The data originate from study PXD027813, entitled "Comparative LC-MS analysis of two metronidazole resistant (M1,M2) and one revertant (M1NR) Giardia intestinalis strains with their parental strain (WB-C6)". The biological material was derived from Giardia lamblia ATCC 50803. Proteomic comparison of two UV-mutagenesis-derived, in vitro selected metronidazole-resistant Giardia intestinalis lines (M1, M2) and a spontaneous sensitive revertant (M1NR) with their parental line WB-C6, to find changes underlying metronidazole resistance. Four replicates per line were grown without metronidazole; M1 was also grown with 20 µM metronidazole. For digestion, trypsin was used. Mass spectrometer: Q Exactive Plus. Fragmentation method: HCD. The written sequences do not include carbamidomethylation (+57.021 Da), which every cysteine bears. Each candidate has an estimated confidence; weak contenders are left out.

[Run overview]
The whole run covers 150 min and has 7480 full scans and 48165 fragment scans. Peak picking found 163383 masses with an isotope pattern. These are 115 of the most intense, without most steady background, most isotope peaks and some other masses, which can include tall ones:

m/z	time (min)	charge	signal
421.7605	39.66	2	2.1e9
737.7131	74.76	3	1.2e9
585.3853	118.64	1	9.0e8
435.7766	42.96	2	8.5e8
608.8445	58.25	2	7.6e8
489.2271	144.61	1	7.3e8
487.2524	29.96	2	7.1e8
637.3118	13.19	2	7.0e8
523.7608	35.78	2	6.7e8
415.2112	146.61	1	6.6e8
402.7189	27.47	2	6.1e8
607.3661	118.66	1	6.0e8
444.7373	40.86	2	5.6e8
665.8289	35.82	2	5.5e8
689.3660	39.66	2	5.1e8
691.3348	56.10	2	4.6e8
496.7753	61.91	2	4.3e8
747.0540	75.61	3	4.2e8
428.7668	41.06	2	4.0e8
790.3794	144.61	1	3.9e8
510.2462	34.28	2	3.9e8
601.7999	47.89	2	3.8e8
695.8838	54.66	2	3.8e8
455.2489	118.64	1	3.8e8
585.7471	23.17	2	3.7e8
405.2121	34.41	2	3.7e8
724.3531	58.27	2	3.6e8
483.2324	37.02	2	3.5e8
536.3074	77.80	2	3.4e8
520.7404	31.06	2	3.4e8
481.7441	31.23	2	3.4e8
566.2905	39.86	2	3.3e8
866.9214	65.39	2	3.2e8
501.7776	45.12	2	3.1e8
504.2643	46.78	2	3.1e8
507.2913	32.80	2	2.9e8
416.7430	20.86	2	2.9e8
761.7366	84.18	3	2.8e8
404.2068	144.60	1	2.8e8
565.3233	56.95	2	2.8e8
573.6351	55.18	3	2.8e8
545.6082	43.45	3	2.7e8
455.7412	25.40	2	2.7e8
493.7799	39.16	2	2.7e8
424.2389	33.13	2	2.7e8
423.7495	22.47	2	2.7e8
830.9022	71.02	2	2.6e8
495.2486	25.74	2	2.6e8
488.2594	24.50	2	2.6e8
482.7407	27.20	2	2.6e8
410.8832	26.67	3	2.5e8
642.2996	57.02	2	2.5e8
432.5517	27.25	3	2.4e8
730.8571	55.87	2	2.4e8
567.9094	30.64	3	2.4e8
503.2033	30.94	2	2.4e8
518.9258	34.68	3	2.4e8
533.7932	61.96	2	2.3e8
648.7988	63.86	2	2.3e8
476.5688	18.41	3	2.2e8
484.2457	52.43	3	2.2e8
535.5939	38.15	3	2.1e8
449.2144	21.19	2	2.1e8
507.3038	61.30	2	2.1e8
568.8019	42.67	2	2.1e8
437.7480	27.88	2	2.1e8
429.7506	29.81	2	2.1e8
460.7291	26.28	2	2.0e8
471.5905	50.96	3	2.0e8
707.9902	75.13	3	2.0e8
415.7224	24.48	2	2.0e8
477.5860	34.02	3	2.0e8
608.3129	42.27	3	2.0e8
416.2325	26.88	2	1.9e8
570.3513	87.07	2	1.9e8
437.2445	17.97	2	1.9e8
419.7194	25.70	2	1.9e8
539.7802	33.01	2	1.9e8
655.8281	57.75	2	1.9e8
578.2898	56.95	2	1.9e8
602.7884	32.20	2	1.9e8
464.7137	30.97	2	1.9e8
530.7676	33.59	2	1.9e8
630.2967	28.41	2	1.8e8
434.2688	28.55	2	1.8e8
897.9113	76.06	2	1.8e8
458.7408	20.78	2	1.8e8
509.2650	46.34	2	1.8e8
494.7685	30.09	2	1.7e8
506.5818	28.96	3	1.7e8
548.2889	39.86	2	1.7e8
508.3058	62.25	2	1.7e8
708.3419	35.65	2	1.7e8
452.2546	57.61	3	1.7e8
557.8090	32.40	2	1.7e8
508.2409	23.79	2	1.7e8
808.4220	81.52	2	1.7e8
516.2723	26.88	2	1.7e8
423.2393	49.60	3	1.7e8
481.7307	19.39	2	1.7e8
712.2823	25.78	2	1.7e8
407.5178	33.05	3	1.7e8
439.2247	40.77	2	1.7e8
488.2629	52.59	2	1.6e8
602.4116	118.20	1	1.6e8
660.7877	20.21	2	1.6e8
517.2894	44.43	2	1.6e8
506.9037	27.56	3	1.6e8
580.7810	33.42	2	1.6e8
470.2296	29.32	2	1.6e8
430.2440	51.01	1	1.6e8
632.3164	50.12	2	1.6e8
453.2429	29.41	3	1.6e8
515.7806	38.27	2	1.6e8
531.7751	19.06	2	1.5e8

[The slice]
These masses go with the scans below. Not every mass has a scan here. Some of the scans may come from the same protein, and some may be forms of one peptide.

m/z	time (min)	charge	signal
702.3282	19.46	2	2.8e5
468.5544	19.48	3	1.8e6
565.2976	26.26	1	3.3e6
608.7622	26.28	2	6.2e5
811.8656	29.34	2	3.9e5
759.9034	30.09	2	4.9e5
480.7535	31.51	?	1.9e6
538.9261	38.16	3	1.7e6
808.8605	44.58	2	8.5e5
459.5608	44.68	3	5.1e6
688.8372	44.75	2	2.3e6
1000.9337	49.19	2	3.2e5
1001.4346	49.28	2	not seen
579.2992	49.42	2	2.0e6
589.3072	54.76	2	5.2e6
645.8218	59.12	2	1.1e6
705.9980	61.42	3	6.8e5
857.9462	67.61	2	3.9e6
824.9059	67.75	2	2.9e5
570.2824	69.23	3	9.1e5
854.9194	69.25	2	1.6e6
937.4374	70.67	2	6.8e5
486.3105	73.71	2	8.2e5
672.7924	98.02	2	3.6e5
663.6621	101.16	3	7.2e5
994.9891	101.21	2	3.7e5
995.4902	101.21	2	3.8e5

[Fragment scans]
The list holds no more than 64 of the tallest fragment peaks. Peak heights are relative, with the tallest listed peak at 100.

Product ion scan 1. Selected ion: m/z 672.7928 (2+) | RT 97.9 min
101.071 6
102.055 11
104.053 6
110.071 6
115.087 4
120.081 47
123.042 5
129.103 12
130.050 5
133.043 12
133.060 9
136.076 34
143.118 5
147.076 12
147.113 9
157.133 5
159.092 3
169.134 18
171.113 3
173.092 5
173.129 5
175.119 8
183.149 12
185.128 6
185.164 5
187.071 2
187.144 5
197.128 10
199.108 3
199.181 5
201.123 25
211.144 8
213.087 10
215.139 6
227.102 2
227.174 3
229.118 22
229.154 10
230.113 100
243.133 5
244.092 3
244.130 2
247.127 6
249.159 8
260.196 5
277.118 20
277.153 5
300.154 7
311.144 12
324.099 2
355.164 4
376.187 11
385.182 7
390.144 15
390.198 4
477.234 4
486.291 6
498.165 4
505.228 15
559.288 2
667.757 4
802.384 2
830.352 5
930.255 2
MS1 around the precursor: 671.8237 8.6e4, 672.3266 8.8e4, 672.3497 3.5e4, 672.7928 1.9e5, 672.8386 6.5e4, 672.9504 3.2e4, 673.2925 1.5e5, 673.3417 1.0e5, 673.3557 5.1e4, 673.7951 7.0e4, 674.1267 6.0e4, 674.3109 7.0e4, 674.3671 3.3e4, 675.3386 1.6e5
Ion assignments: {"102.06": "Imm-E", "120.08": "Imm-F", "133.04": "Imm-C(cam)", "133.06": "y1", "136.08": "Imm-Y", "201.12": "a2", "213.09": "y2-NH3", "215.14": "int(EI-CO)", "229.12": "b2", "230.11": "y2", "243.13": "int(EI)", "277.12": "int(FE)", "324.10": "int(YC)", "376.19": "b3", "390.14": "y3", "477.23": "a4", "498.17": "int(SSYC)", "505.23": "b4"}
Interpretation: DLFEISSYCPN
Confidence: 0.99

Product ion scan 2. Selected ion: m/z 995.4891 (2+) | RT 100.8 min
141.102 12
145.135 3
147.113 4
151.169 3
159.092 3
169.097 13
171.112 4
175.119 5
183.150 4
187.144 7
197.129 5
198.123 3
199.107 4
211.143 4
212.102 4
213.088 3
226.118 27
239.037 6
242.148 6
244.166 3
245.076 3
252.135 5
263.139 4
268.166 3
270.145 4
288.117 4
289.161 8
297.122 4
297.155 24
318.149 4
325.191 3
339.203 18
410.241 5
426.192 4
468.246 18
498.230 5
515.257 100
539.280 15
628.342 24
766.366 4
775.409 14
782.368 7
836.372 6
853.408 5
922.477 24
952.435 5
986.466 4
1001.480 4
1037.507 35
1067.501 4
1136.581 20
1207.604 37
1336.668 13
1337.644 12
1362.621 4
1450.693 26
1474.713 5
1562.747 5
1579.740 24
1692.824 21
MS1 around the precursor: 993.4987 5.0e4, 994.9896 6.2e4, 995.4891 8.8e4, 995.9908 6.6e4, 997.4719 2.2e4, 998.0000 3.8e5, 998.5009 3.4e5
Ion assignments: {"141.10": "a2", "169.10": "b2", "171.11": "int(AV)", "175.12": "y1", "183.15": "int(LP-CO)", "198.12": "int(PQ-CO)", "211.14": "int(LP)", "226.12": "int(PQ)", "242.15": "int(QL)", "289.16": "y2", "297.16": "b3", "339.20": "int(PQL)", "410.24": "b4", "468.25": "int(PQLE)", "498.23": "y4-NH3", "515.26": "y4", "539.28": "b5", "628.34": "y5", "775.41": "y6", "782.37": "b7", "836.37": "b8-NH3", "853.41": "b8", "922.48": "y7", "986.47": "precursor-NH3++", "1037.51": "y8", "1067.50": "b10", "1136.58": "y9", "1207.60": "y10", "1450.69": "y12", "1474.71": "b13", "1579.74": "y13", "1692.82": "y14"}
Interpretation: APQLENEAVDFFLPENR with an M+1 precursor
Confidence: 0.99

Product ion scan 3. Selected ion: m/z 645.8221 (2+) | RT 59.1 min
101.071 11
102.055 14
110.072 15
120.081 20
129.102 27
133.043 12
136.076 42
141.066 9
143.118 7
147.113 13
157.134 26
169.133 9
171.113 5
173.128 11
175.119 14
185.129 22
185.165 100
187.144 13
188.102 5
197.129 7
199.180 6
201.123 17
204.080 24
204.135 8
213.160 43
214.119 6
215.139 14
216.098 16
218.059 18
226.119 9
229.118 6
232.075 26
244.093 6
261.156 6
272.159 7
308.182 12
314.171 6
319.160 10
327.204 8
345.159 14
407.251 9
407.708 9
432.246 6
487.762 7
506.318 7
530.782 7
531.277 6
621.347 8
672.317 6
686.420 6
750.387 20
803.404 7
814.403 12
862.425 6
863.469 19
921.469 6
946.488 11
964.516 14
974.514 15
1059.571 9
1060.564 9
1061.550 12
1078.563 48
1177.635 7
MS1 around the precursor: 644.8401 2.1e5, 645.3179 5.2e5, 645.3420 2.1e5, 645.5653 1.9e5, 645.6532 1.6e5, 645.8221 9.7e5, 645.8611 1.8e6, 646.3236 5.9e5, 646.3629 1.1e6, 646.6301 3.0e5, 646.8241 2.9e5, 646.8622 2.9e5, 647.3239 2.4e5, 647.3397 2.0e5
Ion assignments: {"129.10": "y1-H2O", "133.04": "a1", "147.11": "y1", "204.08": "a2", "204.14": "y2", "232.08": "b2", "319.16": "y3", "345.16": "b3", "432.25": "y4", "946.49": "y9", "1059.57": "y10"}
Interpretation: CALNTDALIDGK
Confidence: 0.90

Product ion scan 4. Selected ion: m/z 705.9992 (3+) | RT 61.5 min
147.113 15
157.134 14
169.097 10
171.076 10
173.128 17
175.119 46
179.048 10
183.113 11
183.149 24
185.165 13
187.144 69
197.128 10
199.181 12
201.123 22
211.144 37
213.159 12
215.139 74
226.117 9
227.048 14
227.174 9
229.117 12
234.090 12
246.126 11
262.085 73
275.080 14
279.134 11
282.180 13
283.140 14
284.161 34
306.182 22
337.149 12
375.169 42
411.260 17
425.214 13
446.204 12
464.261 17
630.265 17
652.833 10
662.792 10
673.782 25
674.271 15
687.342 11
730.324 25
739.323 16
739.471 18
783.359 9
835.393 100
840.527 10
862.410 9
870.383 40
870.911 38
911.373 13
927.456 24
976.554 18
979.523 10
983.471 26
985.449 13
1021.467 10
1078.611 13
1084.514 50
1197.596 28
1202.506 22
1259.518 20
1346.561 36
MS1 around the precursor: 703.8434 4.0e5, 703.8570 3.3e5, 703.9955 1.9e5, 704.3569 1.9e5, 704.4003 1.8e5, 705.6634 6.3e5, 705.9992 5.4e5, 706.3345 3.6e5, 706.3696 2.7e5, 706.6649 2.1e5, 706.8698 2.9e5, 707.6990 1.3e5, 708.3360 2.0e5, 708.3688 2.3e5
Ion assignments: {"175.12": "y1", "234.09": "a2", "262.09": "b2", "282.18": "int(LAP)", "375.17": "b3", "411.26": "int(PLIS)", "446.20": "b4", "630.27": "y11++", "673.78": "y12++", "730.32": "y13++", "835.39": "y15++", "870.91": "y16++", "911.37": "y7", "927.46": "y17++", "1202.51": "y10", "1259.52": "y11", "1346.56": "y12"}
Interpretation: TCLAPLISGPGHCTSCLDR with an M+1 precursor
Confidence: 0.99

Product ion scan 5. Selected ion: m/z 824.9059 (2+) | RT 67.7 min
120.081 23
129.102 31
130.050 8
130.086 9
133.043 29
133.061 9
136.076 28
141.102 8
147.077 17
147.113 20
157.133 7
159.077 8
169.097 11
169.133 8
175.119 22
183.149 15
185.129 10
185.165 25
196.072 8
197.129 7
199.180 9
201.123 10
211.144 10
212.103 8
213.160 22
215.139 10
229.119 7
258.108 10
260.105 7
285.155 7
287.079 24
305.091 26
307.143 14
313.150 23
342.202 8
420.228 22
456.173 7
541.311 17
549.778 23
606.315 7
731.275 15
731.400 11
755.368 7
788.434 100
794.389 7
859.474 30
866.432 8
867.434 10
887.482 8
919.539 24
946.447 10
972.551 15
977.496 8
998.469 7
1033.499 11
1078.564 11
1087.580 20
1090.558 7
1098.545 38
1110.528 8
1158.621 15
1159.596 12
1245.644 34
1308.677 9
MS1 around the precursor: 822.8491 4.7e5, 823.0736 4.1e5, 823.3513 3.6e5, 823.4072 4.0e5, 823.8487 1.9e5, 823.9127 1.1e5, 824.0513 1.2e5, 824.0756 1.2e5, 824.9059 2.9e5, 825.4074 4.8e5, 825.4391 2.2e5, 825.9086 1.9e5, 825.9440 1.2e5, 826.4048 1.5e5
Ion assignments: {"129.10": "y1-H2O", "130.09": "y1-NH3", "133.04": "Imm-C(cam)", "147.11": "y1", "287.08": "b3-H2O", "305.09": "b3", "307.14": "y2", "420.23": "y3", "788.43": "y7", "859.47": "y8", "972.55": "y9", "1087.58": "y10", "1158.62": "y11", "1245.64": "y12"}
Interpretation: GSCVSADLAPGTILCK
Confidence: 0.99

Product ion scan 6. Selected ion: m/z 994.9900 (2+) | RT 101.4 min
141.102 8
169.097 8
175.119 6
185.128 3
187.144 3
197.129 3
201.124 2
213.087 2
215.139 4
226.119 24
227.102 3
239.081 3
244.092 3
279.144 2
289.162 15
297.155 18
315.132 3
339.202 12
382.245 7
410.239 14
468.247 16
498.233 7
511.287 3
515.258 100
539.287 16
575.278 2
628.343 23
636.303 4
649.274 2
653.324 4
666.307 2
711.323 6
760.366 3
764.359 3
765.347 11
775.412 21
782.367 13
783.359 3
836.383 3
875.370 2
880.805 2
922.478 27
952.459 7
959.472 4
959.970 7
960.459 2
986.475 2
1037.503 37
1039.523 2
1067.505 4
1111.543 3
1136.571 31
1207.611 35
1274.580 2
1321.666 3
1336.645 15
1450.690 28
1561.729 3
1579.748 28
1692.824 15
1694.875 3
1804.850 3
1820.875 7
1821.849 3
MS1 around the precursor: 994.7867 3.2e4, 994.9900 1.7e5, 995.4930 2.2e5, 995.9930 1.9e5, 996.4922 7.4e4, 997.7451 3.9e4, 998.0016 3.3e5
Ion assignments: {"141.10": "a2", "169.10": "b2", "175.12": "y1", "226.12": "int(PQ)", "227.10": "int(PE)", "244.09": "int(EN)", "279.14": "b3-H2O", "289.16": "y2", "297.16": "b3", "315.13": "int(NEA)", "339.20": "int(PQL)", "382.25": "a4", "410.24": "b4", "468.25": "int(PQLE)", "498.23": "y4-NH3", "511.29": "a5", "515.26": "y4", "539.29": "b5", "628.34": "y5", "636.30": "b6-NH3", "653.32": "b6", "764.36": "b7-H2O", "765.35": "b7-NH3", "775.41": "y6", "782.37": "b7", "836.38": "b8-NH3", "922.48": "y7", "959.47": "y16++", "959.97": "y16++ M+1", "986.48": "precursor-NH3++", "1037.50": "y8", "1067.51": "b10", "1136.57": "y9", "1207.61": "y10", "1336.65": "y11", "1450.69": "y12", "1561.73": "y13-H2O", "1579.75": "y13", "1692.82": "y14", "1820.88": "y15"}
Interpretation: APQLENEAVDFFLPENR
Confidence: 0.99

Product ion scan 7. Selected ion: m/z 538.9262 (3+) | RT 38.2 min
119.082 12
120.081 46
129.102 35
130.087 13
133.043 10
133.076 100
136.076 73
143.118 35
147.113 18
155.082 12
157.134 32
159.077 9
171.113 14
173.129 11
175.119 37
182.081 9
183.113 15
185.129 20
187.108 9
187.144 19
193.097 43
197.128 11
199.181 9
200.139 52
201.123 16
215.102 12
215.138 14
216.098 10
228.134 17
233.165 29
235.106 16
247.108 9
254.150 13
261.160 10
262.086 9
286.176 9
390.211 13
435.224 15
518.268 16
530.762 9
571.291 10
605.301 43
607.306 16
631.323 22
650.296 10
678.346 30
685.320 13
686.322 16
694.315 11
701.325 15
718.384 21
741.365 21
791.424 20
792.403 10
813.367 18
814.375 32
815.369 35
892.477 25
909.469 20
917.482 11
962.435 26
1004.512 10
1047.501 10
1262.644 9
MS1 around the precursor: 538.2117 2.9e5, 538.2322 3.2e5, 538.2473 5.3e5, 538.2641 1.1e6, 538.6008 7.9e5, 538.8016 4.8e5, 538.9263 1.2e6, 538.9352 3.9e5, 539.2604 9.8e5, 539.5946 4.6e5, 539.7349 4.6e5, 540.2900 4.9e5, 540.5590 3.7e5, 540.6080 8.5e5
Ion assignments: {"175.12": "y1", "200.14": "a2", "228.13": "b2", "390.21": "y3", "518.27": "y4", "571.29": "y10++", "605.30": "y5", "685.32": "y12-H2O++", "718.38": "y6", "917.48": "y8", "1004.51": "y9"}
Interpretation: NLMDHSAQLSQQSR
Confidence: 0.99

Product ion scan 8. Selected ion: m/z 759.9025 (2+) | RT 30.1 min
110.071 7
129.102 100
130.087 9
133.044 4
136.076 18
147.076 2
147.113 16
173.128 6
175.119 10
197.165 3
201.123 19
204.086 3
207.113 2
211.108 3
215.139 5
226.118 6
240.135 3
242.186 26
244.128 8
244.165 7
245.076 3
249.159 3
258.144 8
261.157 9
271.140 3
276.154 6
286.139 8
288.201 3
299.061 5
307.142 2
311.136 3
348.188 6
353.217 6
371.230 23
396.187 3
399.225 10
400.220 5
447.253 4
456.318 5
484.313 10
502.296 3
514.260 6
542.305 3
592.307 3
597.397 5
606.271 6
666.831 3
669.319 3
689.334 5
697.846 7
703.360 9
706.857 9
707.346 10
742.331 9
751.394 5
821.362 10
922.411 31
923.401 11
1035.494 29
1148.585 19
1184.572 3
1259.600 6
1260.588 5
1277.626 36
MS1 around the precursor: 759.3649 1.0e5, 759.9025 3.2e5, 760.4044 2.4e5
Ion assignments: {"129.10": "y1-H2O", "130.09": "y1-NH3", "147.11": "y1", "215.14": "int(LT)", "242.19": "b2", "258.14": "y2-H2O", "276.15": "y2", "353.22": "b3-H2O", "371.23": "b3", "456.32": "a4", "484.31": "b4", "597.40": "b5", "606.27": "y5", "703.36": "y12++", "751.39": "precursor-NH3++", "821.36": "y7", "922.41": "y8", "1035.49": "y9", "1148.59": "y10", "1259.60": "y11-H2O", "1260.59": "y11-NH3", "1277.63": "y11"}
Interpretation: LKEILTNTSNEEK
Confidence: 0.99

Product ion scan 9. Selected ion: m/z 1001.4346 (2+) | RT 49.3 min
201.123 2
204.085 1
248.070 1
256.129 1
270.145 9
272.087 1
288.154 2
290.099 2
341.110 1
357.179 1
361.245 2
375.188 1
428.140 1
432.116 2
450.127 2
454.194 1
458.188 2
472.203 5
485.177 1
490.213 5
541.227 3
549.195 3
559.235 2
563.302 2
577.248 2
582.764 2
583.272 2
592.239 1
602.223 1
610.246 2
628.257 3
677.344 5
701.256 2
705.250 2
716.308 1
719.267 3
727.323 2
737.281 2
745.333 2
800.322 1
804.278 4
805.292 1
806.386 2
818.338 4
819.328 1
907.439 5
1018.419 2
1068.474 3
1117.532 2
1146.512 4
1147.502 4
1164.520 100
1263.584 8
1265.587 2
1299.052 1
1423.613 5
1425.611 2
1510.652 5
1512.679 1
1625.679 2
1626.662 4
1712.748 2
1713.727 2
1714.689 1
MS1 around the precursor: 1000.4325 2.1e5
Ion assignments: {"201.12": "int(SI)", "248.07": "int(SC)", "270.15": "b3-H2O", "272.09": "int(SDS-H2O)", "288.15": "b3", "290.10": "int(SDS)", "357.18": "b4-H2O", "361.25": "y3", "375.19": "b4", "450.13": "int(SDSC)", "472.20": "b5-H2O", "490.21": "b5", "559.24": "b6-H2O", "563.30": "y5", "577.25": "b6", "582.76": "y10++", "602.22": "int(PCTEN)", "677.34": "y6", "719.27": "b7-H2O", "737.28": "b7", "806.39": "y7", "818.34": "b8-H2O", "907.44": "y8", "1146.51": "y10-H2O", "1147.50": "y10-NH3", "1164.52": "y10", "1263.58": "y11", "1423.61": "y12", "1510.65": "y13", "1625.68": "y14"}
Interpretation: SSISDSCVPCTENSDTLK with an M+2 precursor
Confidence: 0.99

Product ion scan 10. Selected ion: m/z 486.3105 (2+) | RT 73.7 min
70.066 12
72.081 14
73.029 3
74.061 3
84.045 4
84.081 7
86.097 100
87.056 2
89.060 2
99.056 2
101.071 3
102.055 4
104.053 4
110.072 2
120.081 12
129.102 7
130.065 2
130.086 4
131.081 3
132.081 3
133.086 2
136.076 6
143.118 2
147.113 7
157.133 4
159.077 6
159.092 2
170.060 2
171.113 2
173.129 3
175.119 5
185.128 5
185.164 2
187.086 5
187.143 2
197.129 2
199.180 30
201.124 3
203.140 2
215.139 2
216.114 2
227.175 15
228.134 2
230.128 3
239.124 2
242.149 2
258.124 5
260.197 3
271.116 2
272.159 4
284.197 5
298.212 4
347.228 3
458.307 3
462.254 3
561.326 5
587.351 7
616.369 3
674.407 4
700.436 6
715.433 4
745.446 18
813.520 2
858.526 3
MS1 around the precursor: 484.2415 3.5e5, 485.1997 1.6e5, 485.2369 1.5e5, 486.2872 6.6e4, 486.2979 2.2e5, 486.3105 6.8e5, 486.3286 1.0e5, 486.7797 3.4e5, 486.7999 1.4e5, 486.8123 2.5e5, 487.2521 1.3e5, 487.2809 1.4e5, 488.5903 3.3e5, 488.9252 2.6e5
Ion assignments: {"72.08": "Imm-V", "84.08": "Imm-K-NH3", "86.10": "Imm-L/I", "129.10": "y1-H2O", "130.09": "y1-NH3", "147.11": "y1", "157.13": "int(LA-CO)", "173.13": "int(SL-CO)", "185.13": "int(LA)", "199.18": "a2", "201.12": "int(SL)", "227.18": "b2", "260.20": "y2", "272.16": "y5-H2O++", "284.20": "int(ALV)", "298.21": "b3", "347.23": "y3", "462.25": "y4", "561.33": "y5", "674.41": "y6", "745.45": "y7", "858.53": "y8"}
Interpretation: LLALVDSLK
Confidence: 0.99

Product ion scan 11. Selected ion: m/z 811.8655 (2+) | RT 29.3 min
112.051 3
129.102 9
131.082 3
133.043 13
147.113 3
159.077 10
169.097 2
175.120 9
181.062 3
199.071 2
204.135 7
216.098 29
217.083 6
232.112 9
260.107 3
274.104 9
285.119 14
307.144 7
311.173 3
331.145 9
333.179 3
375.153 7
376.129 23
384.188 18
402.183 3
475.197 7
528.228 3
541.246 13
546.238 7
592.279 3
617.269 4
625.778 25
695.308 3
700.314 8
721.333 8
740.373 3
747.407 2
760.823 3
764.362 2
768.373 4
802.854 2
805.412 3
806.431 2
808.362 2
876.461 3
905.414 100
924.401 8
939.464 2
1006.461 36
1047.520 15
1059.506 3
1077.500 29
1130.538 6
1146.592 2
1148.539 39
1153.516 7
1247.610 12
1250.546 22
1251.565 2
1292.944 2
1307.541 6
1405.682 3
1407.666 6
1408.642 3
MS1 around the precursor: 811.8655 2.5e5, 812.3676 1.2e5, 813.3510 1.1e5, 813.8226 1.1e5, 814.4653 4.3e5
Ion assignments: {"133.04": "Imm-C(cam)", "175.12": "y1", "199.07": "b2-NH3", "216.10": "b2", "232.11": "int(CV-CO)", "260.11": "int(CV)", "331.15": "int(CVA)", "376.13": "b3", "402.18": "int(CVAA)", "475.20": "b4", "528.23": "b5-H2O", "546.24": "b5", "617.27": "b6", "700.31": "b7-H2O", "721.33": "y6", "802.85": "precursor-H2O++", "808.36": "y7", "905.41": "y8", "1006.46": "y9", "1077.50": "y10", "1130.54": "y11-H2O", "1148.54": "y11", "1247.61": "y12"}
Interpretation: SQCVAATPSPTSCTR
Confidence: 0.99

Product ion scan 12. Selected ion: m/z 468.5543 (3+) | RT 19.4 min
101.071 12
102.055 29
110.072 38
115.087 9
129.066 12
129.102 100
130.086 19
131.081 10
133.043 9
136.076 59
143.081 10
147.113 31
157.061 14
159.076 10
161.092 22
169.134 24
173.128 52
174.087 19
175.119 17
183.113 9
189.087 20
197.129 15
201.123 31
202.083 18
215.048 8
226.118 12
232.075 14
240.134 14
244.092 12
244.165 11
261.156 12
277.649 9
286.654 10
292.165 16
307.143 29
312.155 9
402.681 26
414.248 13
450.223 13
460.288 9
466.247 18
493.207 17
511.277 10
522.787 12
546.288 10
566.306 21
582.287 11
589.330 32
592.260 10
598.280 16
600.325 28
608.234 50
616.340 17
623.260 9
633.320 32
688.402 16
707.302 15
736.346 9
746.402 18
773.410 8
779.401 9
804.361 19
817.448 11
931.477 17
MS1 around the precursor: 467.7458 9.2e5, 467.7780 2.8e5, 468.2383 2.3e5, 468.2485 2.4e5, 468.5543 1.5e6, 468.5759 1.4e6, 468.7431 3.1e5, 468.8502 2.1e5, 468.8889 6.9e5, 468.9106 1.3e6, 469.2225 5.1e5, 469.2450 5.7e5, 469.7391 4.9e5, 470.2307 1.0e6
Ion assignments: {"101.07": "a1", "102.06": "Imm-E", "129.10": "y1-H2O", "130.09": "y1-NH3", "133.04": "Imm-C(cam)", "147.11": "y1", "240.13": "b2-NH3", "307.14": "y2", "312.16": "int(PVD)", "402.68": "y7++", "493.21": "y4", "582.29": "b5-H2O", "608.23": "y5", "707.30": "y6", "804.36": "y7"}
Interpretation: QKDEVPVDGECK
Confidence: 0.99

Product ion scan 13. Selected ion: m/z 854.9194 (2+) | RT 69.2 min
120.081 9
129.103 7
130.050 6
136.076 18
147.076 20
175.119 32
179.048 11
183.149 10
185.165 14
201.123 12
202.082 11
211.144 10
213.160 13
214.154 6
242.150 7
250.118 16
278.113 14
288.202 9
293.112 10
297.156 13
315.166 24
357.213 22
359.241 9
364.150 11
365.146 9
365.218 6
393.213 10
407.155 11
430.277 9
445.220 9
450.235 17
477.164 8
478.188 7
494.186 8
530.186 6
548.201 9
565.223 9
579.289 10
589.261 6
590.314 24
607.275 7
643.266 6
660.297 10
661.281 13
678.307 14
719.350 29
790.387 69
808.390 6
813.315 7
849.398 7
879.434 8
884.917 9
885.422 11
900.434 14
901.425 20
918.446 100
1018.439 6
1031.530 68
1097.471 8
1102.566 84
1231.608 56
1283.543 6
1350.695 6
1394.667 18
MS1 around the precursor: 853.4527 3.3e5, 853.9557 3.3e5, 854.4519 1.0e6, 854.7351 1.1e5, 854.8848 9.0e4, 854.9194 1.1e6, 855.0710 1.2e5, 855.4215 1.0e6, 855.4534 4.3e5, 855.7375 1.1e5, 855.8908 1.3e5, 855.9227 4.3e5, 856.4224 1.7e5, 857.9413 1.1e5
Ion assignments: {"136.08": "Imm-Y", "175.12": "y1", "201.12": "b2", "202.08": "int(SN)", "214.15": "int(IQ-CO)", "242.15": "int(IQ)", "250.12": "int(NY-CO)", "278.11": "int(NY)", "288.20": "y2", "293.11": "int(YE)", "297.16": "b3-H2O", "315.17": "b3", "359.24": "y3", "364.15": "int(YEA)", "365.15": "int(SNY)", "407.16": "int(NYE)", "430.28": "y4", "494.19": "int(SNYE)", "589.26": "b5-H2O", "607.28": "b5", "660.30": "b6-H2O", "661.28": "b6-NH3", "678.31": "b6", "719.35": "y6", "790.39": "y7", "900.43": "y8-H2O", "918.45": "y8", "1031.53": "y9", "1102.57": "y10", "1231.61": "y11", "1394.67": "y12"}
Interpretation: LSNYEAIQAECAALR
Confidence: 0.99

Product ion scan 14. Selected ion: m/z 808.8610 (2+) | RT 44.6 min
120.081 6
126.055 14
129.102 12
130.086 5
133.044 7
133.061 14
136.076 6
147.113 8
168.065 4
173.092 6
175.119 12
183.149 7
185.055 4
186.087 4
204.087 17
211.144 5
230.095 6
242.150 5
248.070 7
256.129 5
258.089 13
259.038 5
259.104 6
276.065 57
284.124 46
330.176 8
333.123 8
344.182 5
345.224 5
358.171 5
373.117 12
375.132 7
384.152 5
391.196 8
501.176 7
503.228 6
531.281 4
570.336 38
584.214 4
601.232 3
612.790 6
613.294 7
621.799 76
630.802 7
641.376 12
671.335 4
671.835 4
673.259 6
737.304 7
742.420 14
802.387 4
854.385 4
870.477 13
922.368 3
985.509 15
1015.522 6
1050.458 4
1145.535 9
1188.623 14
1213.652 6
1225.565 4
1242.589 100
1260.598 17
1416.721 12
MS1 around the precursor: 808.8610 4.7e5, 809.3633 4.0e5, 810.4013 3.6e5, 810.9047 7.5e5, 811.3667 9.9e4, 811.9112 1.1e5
Ion assignments: {"133.04": "Imm-C(cam)", "173.09": "int(TA)", "175.12": "y1", "186.09": "int(QG)", "230.10": "int(PC-CO)", "248.07": "a2", "258.09": "int(PC)", "276.07": "b2", "345.22": "y3", "373.12": "int(PCD)", "375.13": "b3", "501.18": "int(PCDQ)", "570.34": "y5", "612.79": "y11-H2O++", "613.29": "y11-H2O++ M+1", "621.80": "y11++", "641.38": "y6", "671.34": "y12++", "671.84": "y12++ M+1", "673.26": "int(PCDQTA)", "742.42": "y7", "870.48": "y8", "985.51": "y9", "1145.54": "y10", "1225.57": "y11-NH3", "1242.59": "y11"}
Interpretation: DCVPCDQTAPQGLR
Confidence: 0.99

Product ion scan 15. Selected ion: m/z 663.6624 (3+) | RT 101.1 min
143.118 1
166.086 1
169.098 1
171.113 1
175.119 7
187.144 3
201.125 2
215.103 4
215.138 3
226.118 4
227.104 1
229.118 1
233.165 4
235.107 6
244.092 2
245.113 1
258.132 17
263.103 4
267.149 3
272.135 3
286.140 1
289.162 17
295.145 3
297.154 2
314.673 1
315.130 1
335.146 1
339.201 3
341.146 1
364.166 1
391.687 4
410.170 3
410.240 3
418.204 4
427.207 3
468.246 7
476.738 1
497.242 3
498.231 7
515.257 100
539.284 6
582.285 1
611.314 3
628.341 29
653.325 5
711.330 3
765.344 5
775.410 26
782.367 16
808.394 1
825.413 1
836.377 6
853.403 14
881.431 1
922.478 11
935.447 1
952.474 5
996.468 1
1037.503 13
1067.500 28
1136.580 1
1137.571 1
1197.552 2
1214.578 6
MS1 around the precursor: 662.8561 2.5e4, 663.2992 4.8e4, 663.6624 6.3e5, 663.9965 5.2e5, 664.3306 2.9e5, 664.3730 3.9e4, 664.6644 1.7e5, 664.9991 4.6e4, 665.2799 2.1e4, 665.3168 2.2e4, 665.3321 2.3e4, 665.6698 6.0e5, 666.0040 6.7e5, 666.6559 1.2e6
The same neutral mass as scan 6, in a different charge state and at about the same time. Shared peaks include scan 6's y1, y2, y4, y5, y6, y7, y8 and y9.
Ion assignments: {"143.12": "int(AV-CO)", "169.10": "b2", "171.11": "int(AV)", "175.12": "y1", "215.10": "int(VD)", "226.12": "int(PQ)", "227.10": "int(PE)", "235.11": "int(DF-CO)", "244.09": "int(EN)", "258.13": "y4++", "263.10": "int(DF)", "267.15": "int(FF-CO)", "272.14": "y2-NH3", "286.14": "int(AVD)", "289.16": "y2", "295.15": "int(FF)", "297.15": "b3", "314.67": "y5++", "315.13": "int(NEA)", "339.20": "int(PQL)", "341.15": "int(PEN)", "410.17": "int(DFF)", "410.24": "b4", "418.20": "y3", "468.25": "int(PQLE)", "497.24": "y4-H2O", "498.23": "y4-NH3", "515.26": "y4", "539.28": "b5", "582.29": "int(PQLEN)", "611.31": "y5-NH3", "628.34": "y5", "653.33": "b6", "711.33": "int(PQLENE)", "765.34": "b7-NH3", "775.41": "y6", "782.37": "b7", "825.41": "a8", "836.38": "b8-NH3", "853.40": "b8", "922.48": "y7", "935.45": "b9-NH3", "952.47": "b9", "1037.50": "y8", "1067.50": "b10", "1136.58": "y9", "1197.55": "b11-NH3", "1214.58": "b11"}
Interpretation: APQLENEAVDFFLPENR
Confidence: 0.99

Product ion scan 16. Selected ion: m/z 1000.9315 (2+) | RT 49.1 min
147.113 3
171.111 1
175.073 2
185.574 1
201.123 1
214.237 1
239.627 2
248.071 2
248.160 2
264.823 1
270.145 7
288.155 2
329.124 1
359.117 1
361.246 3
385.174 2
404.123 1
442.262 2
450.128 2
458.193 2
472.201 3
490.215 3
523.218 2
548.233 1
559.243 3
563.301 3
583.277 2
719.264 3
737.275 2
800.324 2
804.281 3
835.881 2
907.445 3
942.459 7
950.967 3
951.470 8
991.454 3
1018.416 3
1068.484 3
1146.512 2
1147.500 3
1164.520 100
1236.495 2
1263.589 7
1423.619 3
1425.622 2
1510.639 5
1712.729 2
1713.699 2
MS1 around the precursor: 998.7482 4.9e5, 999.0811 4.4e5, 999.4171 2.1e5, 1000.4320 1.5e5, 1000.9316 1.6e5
Ion assignments: {"147.11": "y1", "175.07": "b2", "201.12": "int(SI)", "248.07": "int(SC)", "270.15": "b3-H2O", "288.16": "b3", "361.25": "y3", "450.13": "int(SDSC)", "472.20": "b5-H2O", "490.22": "b5", "559.24": "b6-H2O", "563.30": "y5", "719.26": "b7-H2O", "737.28": "b7", "907.45": "y8", "1146.51": "y10-H2O", "1147.50": "y10-NH3", "1164.52": "y10", "1263.59": "y11", "1423.62": "y12", "1510.64": "y13", "1712.73": "y15"}
Interpretation: SSISDSCVPCTENSDTLK with an M+1 precursor
Confidence: 0.99

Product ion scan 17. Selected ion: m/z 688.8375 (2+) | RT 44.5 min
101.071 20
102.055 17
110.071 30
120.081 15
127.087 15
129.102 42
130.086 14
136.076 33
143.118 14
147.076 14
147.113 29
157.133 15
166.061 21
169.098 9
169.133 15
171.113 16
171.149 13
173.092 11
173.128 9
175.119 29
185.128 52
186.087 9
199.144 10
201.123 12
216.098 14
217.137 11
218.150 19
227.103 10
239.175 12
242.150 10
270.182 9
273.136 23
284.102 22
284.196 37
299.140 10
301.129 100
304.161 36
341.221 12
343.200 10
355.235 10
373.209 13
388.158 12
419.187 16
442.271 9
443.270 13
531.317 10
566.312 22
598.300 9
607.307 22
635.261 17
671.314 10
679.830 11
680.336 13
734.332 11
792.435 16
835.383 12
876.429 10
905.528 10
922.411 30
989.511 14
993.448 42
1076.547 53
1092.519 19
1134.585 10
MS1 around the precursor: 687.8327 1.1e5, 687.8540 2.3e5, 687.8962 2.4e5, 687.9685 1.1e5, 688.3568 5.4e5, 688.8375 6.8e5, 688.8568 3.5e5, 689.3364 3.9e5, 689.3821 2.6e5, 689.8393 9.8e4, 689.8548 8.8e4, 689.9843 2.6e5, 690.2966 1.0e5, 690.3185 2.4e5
Ion assignments: {"102.06": "Imm-E", "110.07": "Imm-H", "129.10": "y1-H2O", "130.09": "y1-NH3", "136.08": "Imm-Y", "147.11": "y1", "201.12": "y2-NH3", "218.15": "y2", "273.14": "a2", "301.13": "b2", "388.16": "b3", "531.32": "y5", "598.30": "y11-H2O++", "607.31": "y11++", "679.83": "precursor-H2O++", "680.34": "precursor-H2O++ M+1", "876.43": "y8", "989.51": "y9", "1076.55": "y10"}
Interpretation: YHSLETDLAEAK
Confidence: 0.99

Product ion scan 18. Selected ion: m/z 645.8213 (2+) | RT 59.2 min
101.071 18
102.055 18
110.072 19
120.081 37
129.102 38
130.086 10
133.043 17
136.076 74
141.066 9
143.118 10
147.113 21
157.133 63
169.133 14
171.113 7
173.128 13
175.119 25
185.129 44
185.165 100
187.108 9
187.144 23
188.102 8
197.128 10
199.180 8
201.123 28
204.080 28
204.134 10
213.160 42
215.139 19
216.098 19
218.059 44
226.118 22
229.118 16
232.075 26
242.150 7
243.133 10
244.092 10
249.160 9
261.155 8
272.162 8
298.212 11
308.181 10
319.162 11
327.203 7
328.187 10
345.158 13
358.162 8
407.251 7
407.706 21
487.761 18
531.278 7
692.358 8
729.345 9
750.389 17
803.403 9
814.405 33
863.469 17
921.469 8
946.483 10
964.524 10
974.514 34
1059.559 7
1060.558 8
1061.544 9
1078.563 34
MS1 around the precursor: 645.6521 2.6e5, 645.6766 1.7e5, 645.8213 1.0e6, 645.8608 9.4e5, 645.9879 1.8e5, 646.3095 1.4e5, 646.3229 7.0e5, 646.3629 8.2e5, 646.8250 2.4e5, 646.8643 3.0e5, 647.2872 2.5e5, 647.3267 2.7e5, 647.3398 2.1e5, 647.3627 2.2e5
The same precursor as scan 3 and at about the same time. Recurring here: scan 3's b2, b3, y1, y2, y3, y9 and y10.
Ion assignments: {"129.10": "y1-H2O", "130.09": "y1-NH3", "133.04": "a1", "147.11": "y1", "187.11": "y2-NH3", "204.08": "a2", "204.13": "y2", "232.08": "b2", "319.16": "y3", "345.16": "b3", "946.48": "y9", "1059.56": "y10", "1060.56": "y10 M+1"}
Interpretation: CALNTDALIDGK
Confidence: 0.90

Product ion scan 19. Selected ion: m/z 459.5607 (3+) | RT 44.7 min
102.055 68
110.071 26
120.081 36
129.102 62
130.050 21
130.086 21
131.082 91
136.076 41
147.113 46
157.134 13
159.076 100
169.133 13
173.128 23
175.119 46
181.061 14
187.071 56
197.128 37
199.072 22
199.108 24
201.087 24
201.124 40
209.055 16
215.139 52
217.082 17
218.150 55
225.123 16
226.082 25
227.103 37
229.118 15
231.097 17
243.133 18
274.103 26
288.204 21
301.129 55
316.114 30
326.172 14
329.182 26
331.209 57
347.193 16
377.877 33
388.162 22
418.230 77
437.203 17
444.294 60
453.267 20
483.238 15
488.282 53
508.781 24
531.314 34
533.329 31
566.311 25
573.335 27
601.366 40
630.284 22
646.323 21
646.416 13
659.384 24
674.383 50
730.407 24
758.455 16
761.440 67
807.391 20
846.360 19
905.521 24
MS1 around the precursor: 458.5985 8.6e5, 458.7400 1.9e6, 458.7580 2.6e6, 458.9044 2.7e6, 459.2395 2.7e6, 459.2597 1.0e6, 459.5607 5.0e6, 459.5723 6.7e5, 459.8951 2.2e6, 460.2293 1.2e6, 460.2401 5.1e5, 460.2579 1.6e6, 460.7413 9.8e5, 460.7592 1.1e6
Same neutral mass as scan 17, at another charge and at about the same time. The peaks in common include that scan's b2, b3, y1, y2 and y5.
Ion assignments: {"102.06": "Imm-E", "110.07": "Imm-H", "129.10": "y1-H2O", "130.09": "y1-NH3", "136.08": "Imm-Y", "147.11": "y1", "201.12": "y2-NH3", "218.15": "y2", "301.13": "b2", "329.18": "y3-H2O", "347.19": "y3", "388.16": "b3", "418.23": "y4", "483.24": "b4-H2O", "531.31": "y5", "630.28": "b5", "846.36": "b7"}
Interpretation: YHSLETDLAEAK
Confidence: 0.99
Further peaks fit a co-eluting peptide: DAEIAELR [z=2] - y1 175.12, b2 187.07, y2 288.20, b3 316.11, y4 488.28, y5 601.37, y6 730.41

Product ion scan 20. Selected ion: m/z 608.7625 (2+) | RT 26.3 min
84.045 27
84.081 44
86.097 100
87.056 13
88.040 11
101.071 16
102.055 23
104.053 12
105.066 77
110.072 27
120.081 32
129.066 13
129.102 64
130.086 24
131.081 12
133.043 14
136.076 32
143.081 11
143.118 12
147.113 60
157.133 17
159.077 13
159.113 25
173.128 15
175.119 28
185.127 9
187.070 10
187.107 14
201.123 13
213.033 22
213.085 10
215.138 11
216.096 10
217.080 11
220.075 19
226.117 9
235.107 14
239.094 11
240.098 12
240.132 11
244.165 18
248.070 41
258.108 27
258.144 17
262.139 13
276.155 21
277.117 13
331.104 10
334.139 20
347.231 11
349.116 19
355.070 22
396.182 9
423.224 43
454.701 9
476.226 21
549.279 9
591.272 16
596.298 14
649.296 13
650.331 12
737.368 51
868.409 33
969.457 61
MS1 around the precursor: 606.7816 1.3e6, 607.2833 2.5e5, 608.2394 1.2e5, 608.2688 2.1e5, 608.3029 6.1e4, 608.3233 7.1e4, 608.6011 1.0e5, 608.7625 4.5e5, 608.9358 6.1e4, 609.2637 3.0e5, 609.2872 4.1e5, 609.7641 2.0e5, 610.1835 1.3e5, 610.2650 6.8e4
Ion assignments: {"84.08": "Imm-K-NH3", "86.10": "Imm-L/I", "88.04": "Imm-D", "104.05": "Imm-M", "129.10": "y1-H2O", "130.09": "y1-NH3", "133.04": "Imm-C(cam)", "147.11": "y1", "220.08": "a2", "248.07": "b2", "331.10": "b3-H2O", "347.23": "y3", "349.12": "b3", "476.23": "y9-H2O++", "650.33": "y6", "737.37": "y7", "868.41": "y8", "969.46": "y9"}
Interpretation: SCTMSTSDSLK
Confidence: 0.99

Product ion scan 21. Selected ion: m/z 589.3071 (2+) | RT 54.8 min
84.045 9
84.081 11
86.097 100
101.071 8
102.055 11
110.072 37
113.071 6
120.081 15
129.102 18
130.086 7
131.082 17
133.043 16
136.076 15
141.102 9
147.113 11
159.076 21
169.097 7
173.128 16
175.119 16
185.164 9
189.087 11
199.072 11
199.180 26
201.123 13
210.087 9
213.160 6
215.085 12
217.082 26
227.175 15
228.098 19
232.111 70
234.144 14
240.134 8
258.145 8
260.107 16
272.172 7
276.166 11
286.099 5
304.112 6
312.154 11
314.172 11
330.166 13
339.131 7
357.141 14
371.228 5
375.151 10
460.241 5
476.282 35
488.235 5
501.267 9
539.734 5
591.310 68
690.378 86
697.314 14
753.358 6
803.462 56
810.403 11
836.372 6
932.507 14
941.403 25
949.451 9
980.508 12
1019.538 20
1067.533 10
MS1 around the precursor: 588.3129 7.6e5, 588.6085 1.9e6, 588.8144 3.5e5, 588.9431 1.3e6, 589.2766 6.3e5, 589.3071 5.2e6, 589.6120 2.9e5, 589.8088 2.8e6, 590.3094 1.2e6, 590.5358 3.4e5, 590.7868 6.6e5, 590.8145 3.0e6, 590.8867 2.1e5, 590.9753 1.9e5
Ion assignments: {"84.05": "Imm-E-H2O", "86.10": "Imm-L/I", "102.06": "Imm-E", "131.08": "a2", "159.08": "b2", "173.13": "int(SL-CO)", "175.12": "y1", "185.16": "int(LV-CO)", "189.09": "int(SE-CO)", "199.07": "int(SE-H2O)", "201.12": "int(SL)", "213.16": "int(LV)", "217.08": "int(SE)", "228.10": "b3-H2O", "276.17": "y2", "304.11": "int(SSE)", "312.15": "int(SEL-H2O)", "330.17": "int(SEL)", "357.14": "b4-H2O", "375.15": "b4", "460.24": "a5", "476.28": "y4", "488.24": "b5", "501.27": "y9-H2O++", "591.31": "y5", "690.38": "y6", "803.46": "y7", "932.51": "y8", "1019.54": "y9"}
Interpretation: ASSELVDSLTR
Confidence: 0.99

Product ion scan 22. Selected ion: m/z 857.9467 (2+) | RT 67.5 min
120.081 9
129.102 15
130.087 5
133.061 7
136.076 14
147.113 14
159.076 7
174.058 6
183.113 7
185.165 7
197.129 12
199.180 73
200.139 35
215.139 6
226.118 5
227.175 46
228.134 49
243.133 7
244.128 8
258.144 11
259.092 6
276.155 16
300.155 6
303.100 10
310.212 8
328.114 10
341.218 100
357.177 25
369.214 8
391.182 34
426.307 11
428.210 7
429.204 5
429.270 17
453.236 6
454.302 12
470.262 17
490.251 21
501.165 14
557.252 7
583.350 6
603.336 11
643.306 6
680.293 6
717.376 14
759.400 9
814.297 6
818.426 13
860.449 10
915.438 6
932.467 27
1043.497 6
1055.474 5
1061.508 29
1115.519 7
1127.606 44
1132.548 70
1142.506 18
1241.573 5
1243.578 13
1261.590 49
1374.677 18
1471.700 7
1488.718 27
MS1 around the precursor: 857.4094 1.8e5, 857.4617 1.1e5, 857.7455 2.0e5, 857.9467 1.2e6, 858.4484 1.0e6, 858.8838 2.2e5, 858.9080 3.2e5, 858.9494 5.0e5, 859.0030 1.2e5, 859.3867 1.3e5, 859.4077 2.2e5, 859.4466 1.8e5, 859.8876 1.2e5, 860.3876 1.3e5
Ion assignments: {"129.10": "y1-H2O", "130.09": "y1-NH3", "147.11": "y1", "199.18": "a2", "200.14": "int(IN-CO)", "215.14": "int(LE-CO)", "227.18": "b2", "228.13": "int(IN)", "243.13": "int(LE)", "258.14": "y2-H2O", "276.16": "y2", "341.22": "b3", "357.18": "int(NLE)", "391.18": "y3", "426.31": "a4", "454.30": "b4", "470.26": "int(INLE)", "490.25": "y4", "583.35": "b5", "603.34": "y5", "717.38": "y6", "818.43": "y7", "915.44": "y8-NH3", "932.47": "y8", "1043.50": "y9-H2O", "1061.51": "y9", "1115.52": "y10-NH3", "1132.55": "y10", "1243.58": "y11-H2O", "1261.59": "y11", "1374.68": "y12", "1471.70": "y13-NH3", "1488.72": "y13"}
Interpretation: IINLEAENTNLVDEK
Confidence: 0.99

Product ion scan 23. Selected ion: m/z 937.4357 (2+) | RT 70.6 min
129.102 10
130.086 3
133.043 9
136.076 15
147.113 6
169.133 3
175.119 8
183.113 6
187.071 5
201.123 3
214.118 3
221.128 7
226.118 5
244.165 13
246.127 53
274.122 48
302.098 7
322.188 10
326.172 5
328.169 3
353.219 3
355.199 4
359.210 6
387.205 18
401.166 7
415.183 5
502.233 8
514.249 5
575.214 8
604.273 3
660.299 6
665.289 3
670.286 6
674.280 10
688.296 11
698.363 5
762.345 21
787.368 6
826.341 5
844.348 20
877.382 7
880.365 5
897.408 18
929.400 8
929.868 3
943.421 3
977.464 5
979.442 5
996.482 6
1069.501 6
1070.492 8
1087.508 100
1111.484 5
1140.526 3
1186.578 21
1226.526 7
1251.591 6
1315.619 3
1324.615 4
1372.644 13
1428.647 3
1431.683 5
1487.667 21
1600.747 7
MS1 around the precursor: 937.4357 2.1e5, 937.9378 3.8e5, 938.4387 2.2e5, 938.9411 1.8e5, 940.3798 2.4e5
Ion assignments: {"129.10": "y1-H2O", "130.09": "y1-NH3", "133.04": "a1", "147.11": "y1", "187.07": "int(GE)", "244.17": "y2", "246.13": "a2", "274.12": "b2", "302.10": "int(DGE)", "326.17": "int(EVP)", "355.20": "y3-H2O", "359.21": "a3", "387.21": "b3", "401.17": "int(DGEV)", "415.18": "int(IDGE)", "502.23": "b4", "604.27": "y5", "660.30": "a6", "670.29": "b6-H2O", "688.30": "b6", "762.35": "y7", "787.37": "b7", "1069.50": "y10-H2O", "1087.51": "y10", "1186.58": "y11", "1315.62": "y12", "1372.64": "y13", "1487.67": "y14", "1600.75": "y15"}
Interpretation: CLIDGEVPLDGTCAEPK
Confidence: 0.99

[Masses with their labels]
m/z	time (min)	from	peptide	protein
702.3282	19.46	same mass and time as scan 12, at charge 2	QKDEVPVDGECK	High cysteine membrane protein TMK-like (A8B5Q2)
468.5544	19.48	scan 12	QKDEVPVDGECK	High cysteine membrane protein TMK-like (A8B5Q2)
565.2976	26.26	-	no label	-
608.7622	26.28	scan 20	SCTMSTSDSLK	High cysteine membrane protein TMK-like (A8B5Q2)
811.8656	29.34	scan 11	SQCVAATPSPTSCTR	High cysteine membrane protein TMK-like (A8B5Q2)
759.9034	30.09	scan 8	LKEILTNTSNEEK	Uncharacterized protein (A8B7S6)
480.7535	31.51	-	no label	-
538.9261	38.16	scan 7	NLMDHSAQLSQQSR	Uncharacterized protein (A8B7S6)
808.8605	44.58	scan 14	DCVPCDQTAPQGLR	High cysteine membrane protein TMK-like (A8B5Q2)
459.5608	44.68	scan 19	YHSLETDLAEAK	Uncharacterized protein (A8B7S6)
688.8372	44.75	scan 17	YHSLETDLAEAK	Uncharacterized protein (A8B7S6)
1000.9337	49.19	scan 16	SSISDSCVPCTENSDTLK with an M+1 precursor	High cysteine membrane protein TMK-like (A8B5Q2)
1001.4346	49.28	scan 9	SSISDSCVPCTENSDTLK with an M+2 precursor	High cysteine membrane protein TMK-like (A8B5Q2)
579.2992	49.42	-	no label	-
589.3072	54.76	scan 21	ASSELVDSLTR	Uncharacterized protein (A8B7S6)
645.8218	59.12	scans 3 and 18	CALNTDALIDGK	High cysteine membrane protein TMK-like (A8B5Q2)
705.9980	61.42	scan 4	TCLAPLISGPGHCTSCLDR with an M+1 precursor	High cysteine membrane protein TMK-like (A8B5Q2)
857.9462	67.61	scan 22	IINLEAENTNLVDEK	Uncharacterized protein (A8B7S6)
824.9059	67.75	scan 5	GSCVSADLAPGTILCK	High cysteine membrane protein TMK-like (A8B5Q2)
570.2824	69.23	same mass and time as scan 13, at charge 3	LSNYEAIQAECAALR	Uncharacterized protein (A8B7S6)
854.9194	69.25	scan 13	LSNYEAIQAECAALR	Uncharacterized protein (A8B7S6)
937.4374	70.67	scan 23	CLIDGEVPLDGTCAEPK	High cysteine membrane protein TMK-like (A8B5Q2)
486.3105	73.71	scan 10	LLALVDSLK	Uncharacterized protein (A8B7S6)
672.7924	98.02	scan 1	DLFEISSYCPN	Uncharacterized protein (A8B7S6)
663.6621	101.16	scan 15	APQLENEAVDFFLPENR	Uncharacterized protein (A8B7S6)
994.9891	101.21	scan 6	APQLENEAVDFFLPENR	Uncharacterized protein (A8B7S6)
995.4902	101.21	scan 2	APQLENEAVDFFLPENR with an M+1 precursor	Uncharacterized protein (A8B7S6)

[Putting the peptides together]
- Scans 1, 2, 6, 7, 8, 10, 13, 15, 17, 19, 21 and 22: 9 peptides of Uncharacterized protein (GL50803_0014895, A8B7S6). These scans cover residues 39-52, 57-68, 71-85, 156-172, 190-198, 200-210, 214-226, 229-239 and 293-307 of its 648 residues.
- Scans 3, 4, 5, 9, 11, 12, 14, 16, 18, 20 and 23: 9 peptides of High cysteine membrane protein TMK-like (GL50803_00113319, A8B5Q2). These scans cover residues 177-187, 850-868, 910-921, 1027-1042, 1065-1082, 1222-1233, 1499-1513, 1939-1955 and 2429-2442 of its 2529 residues.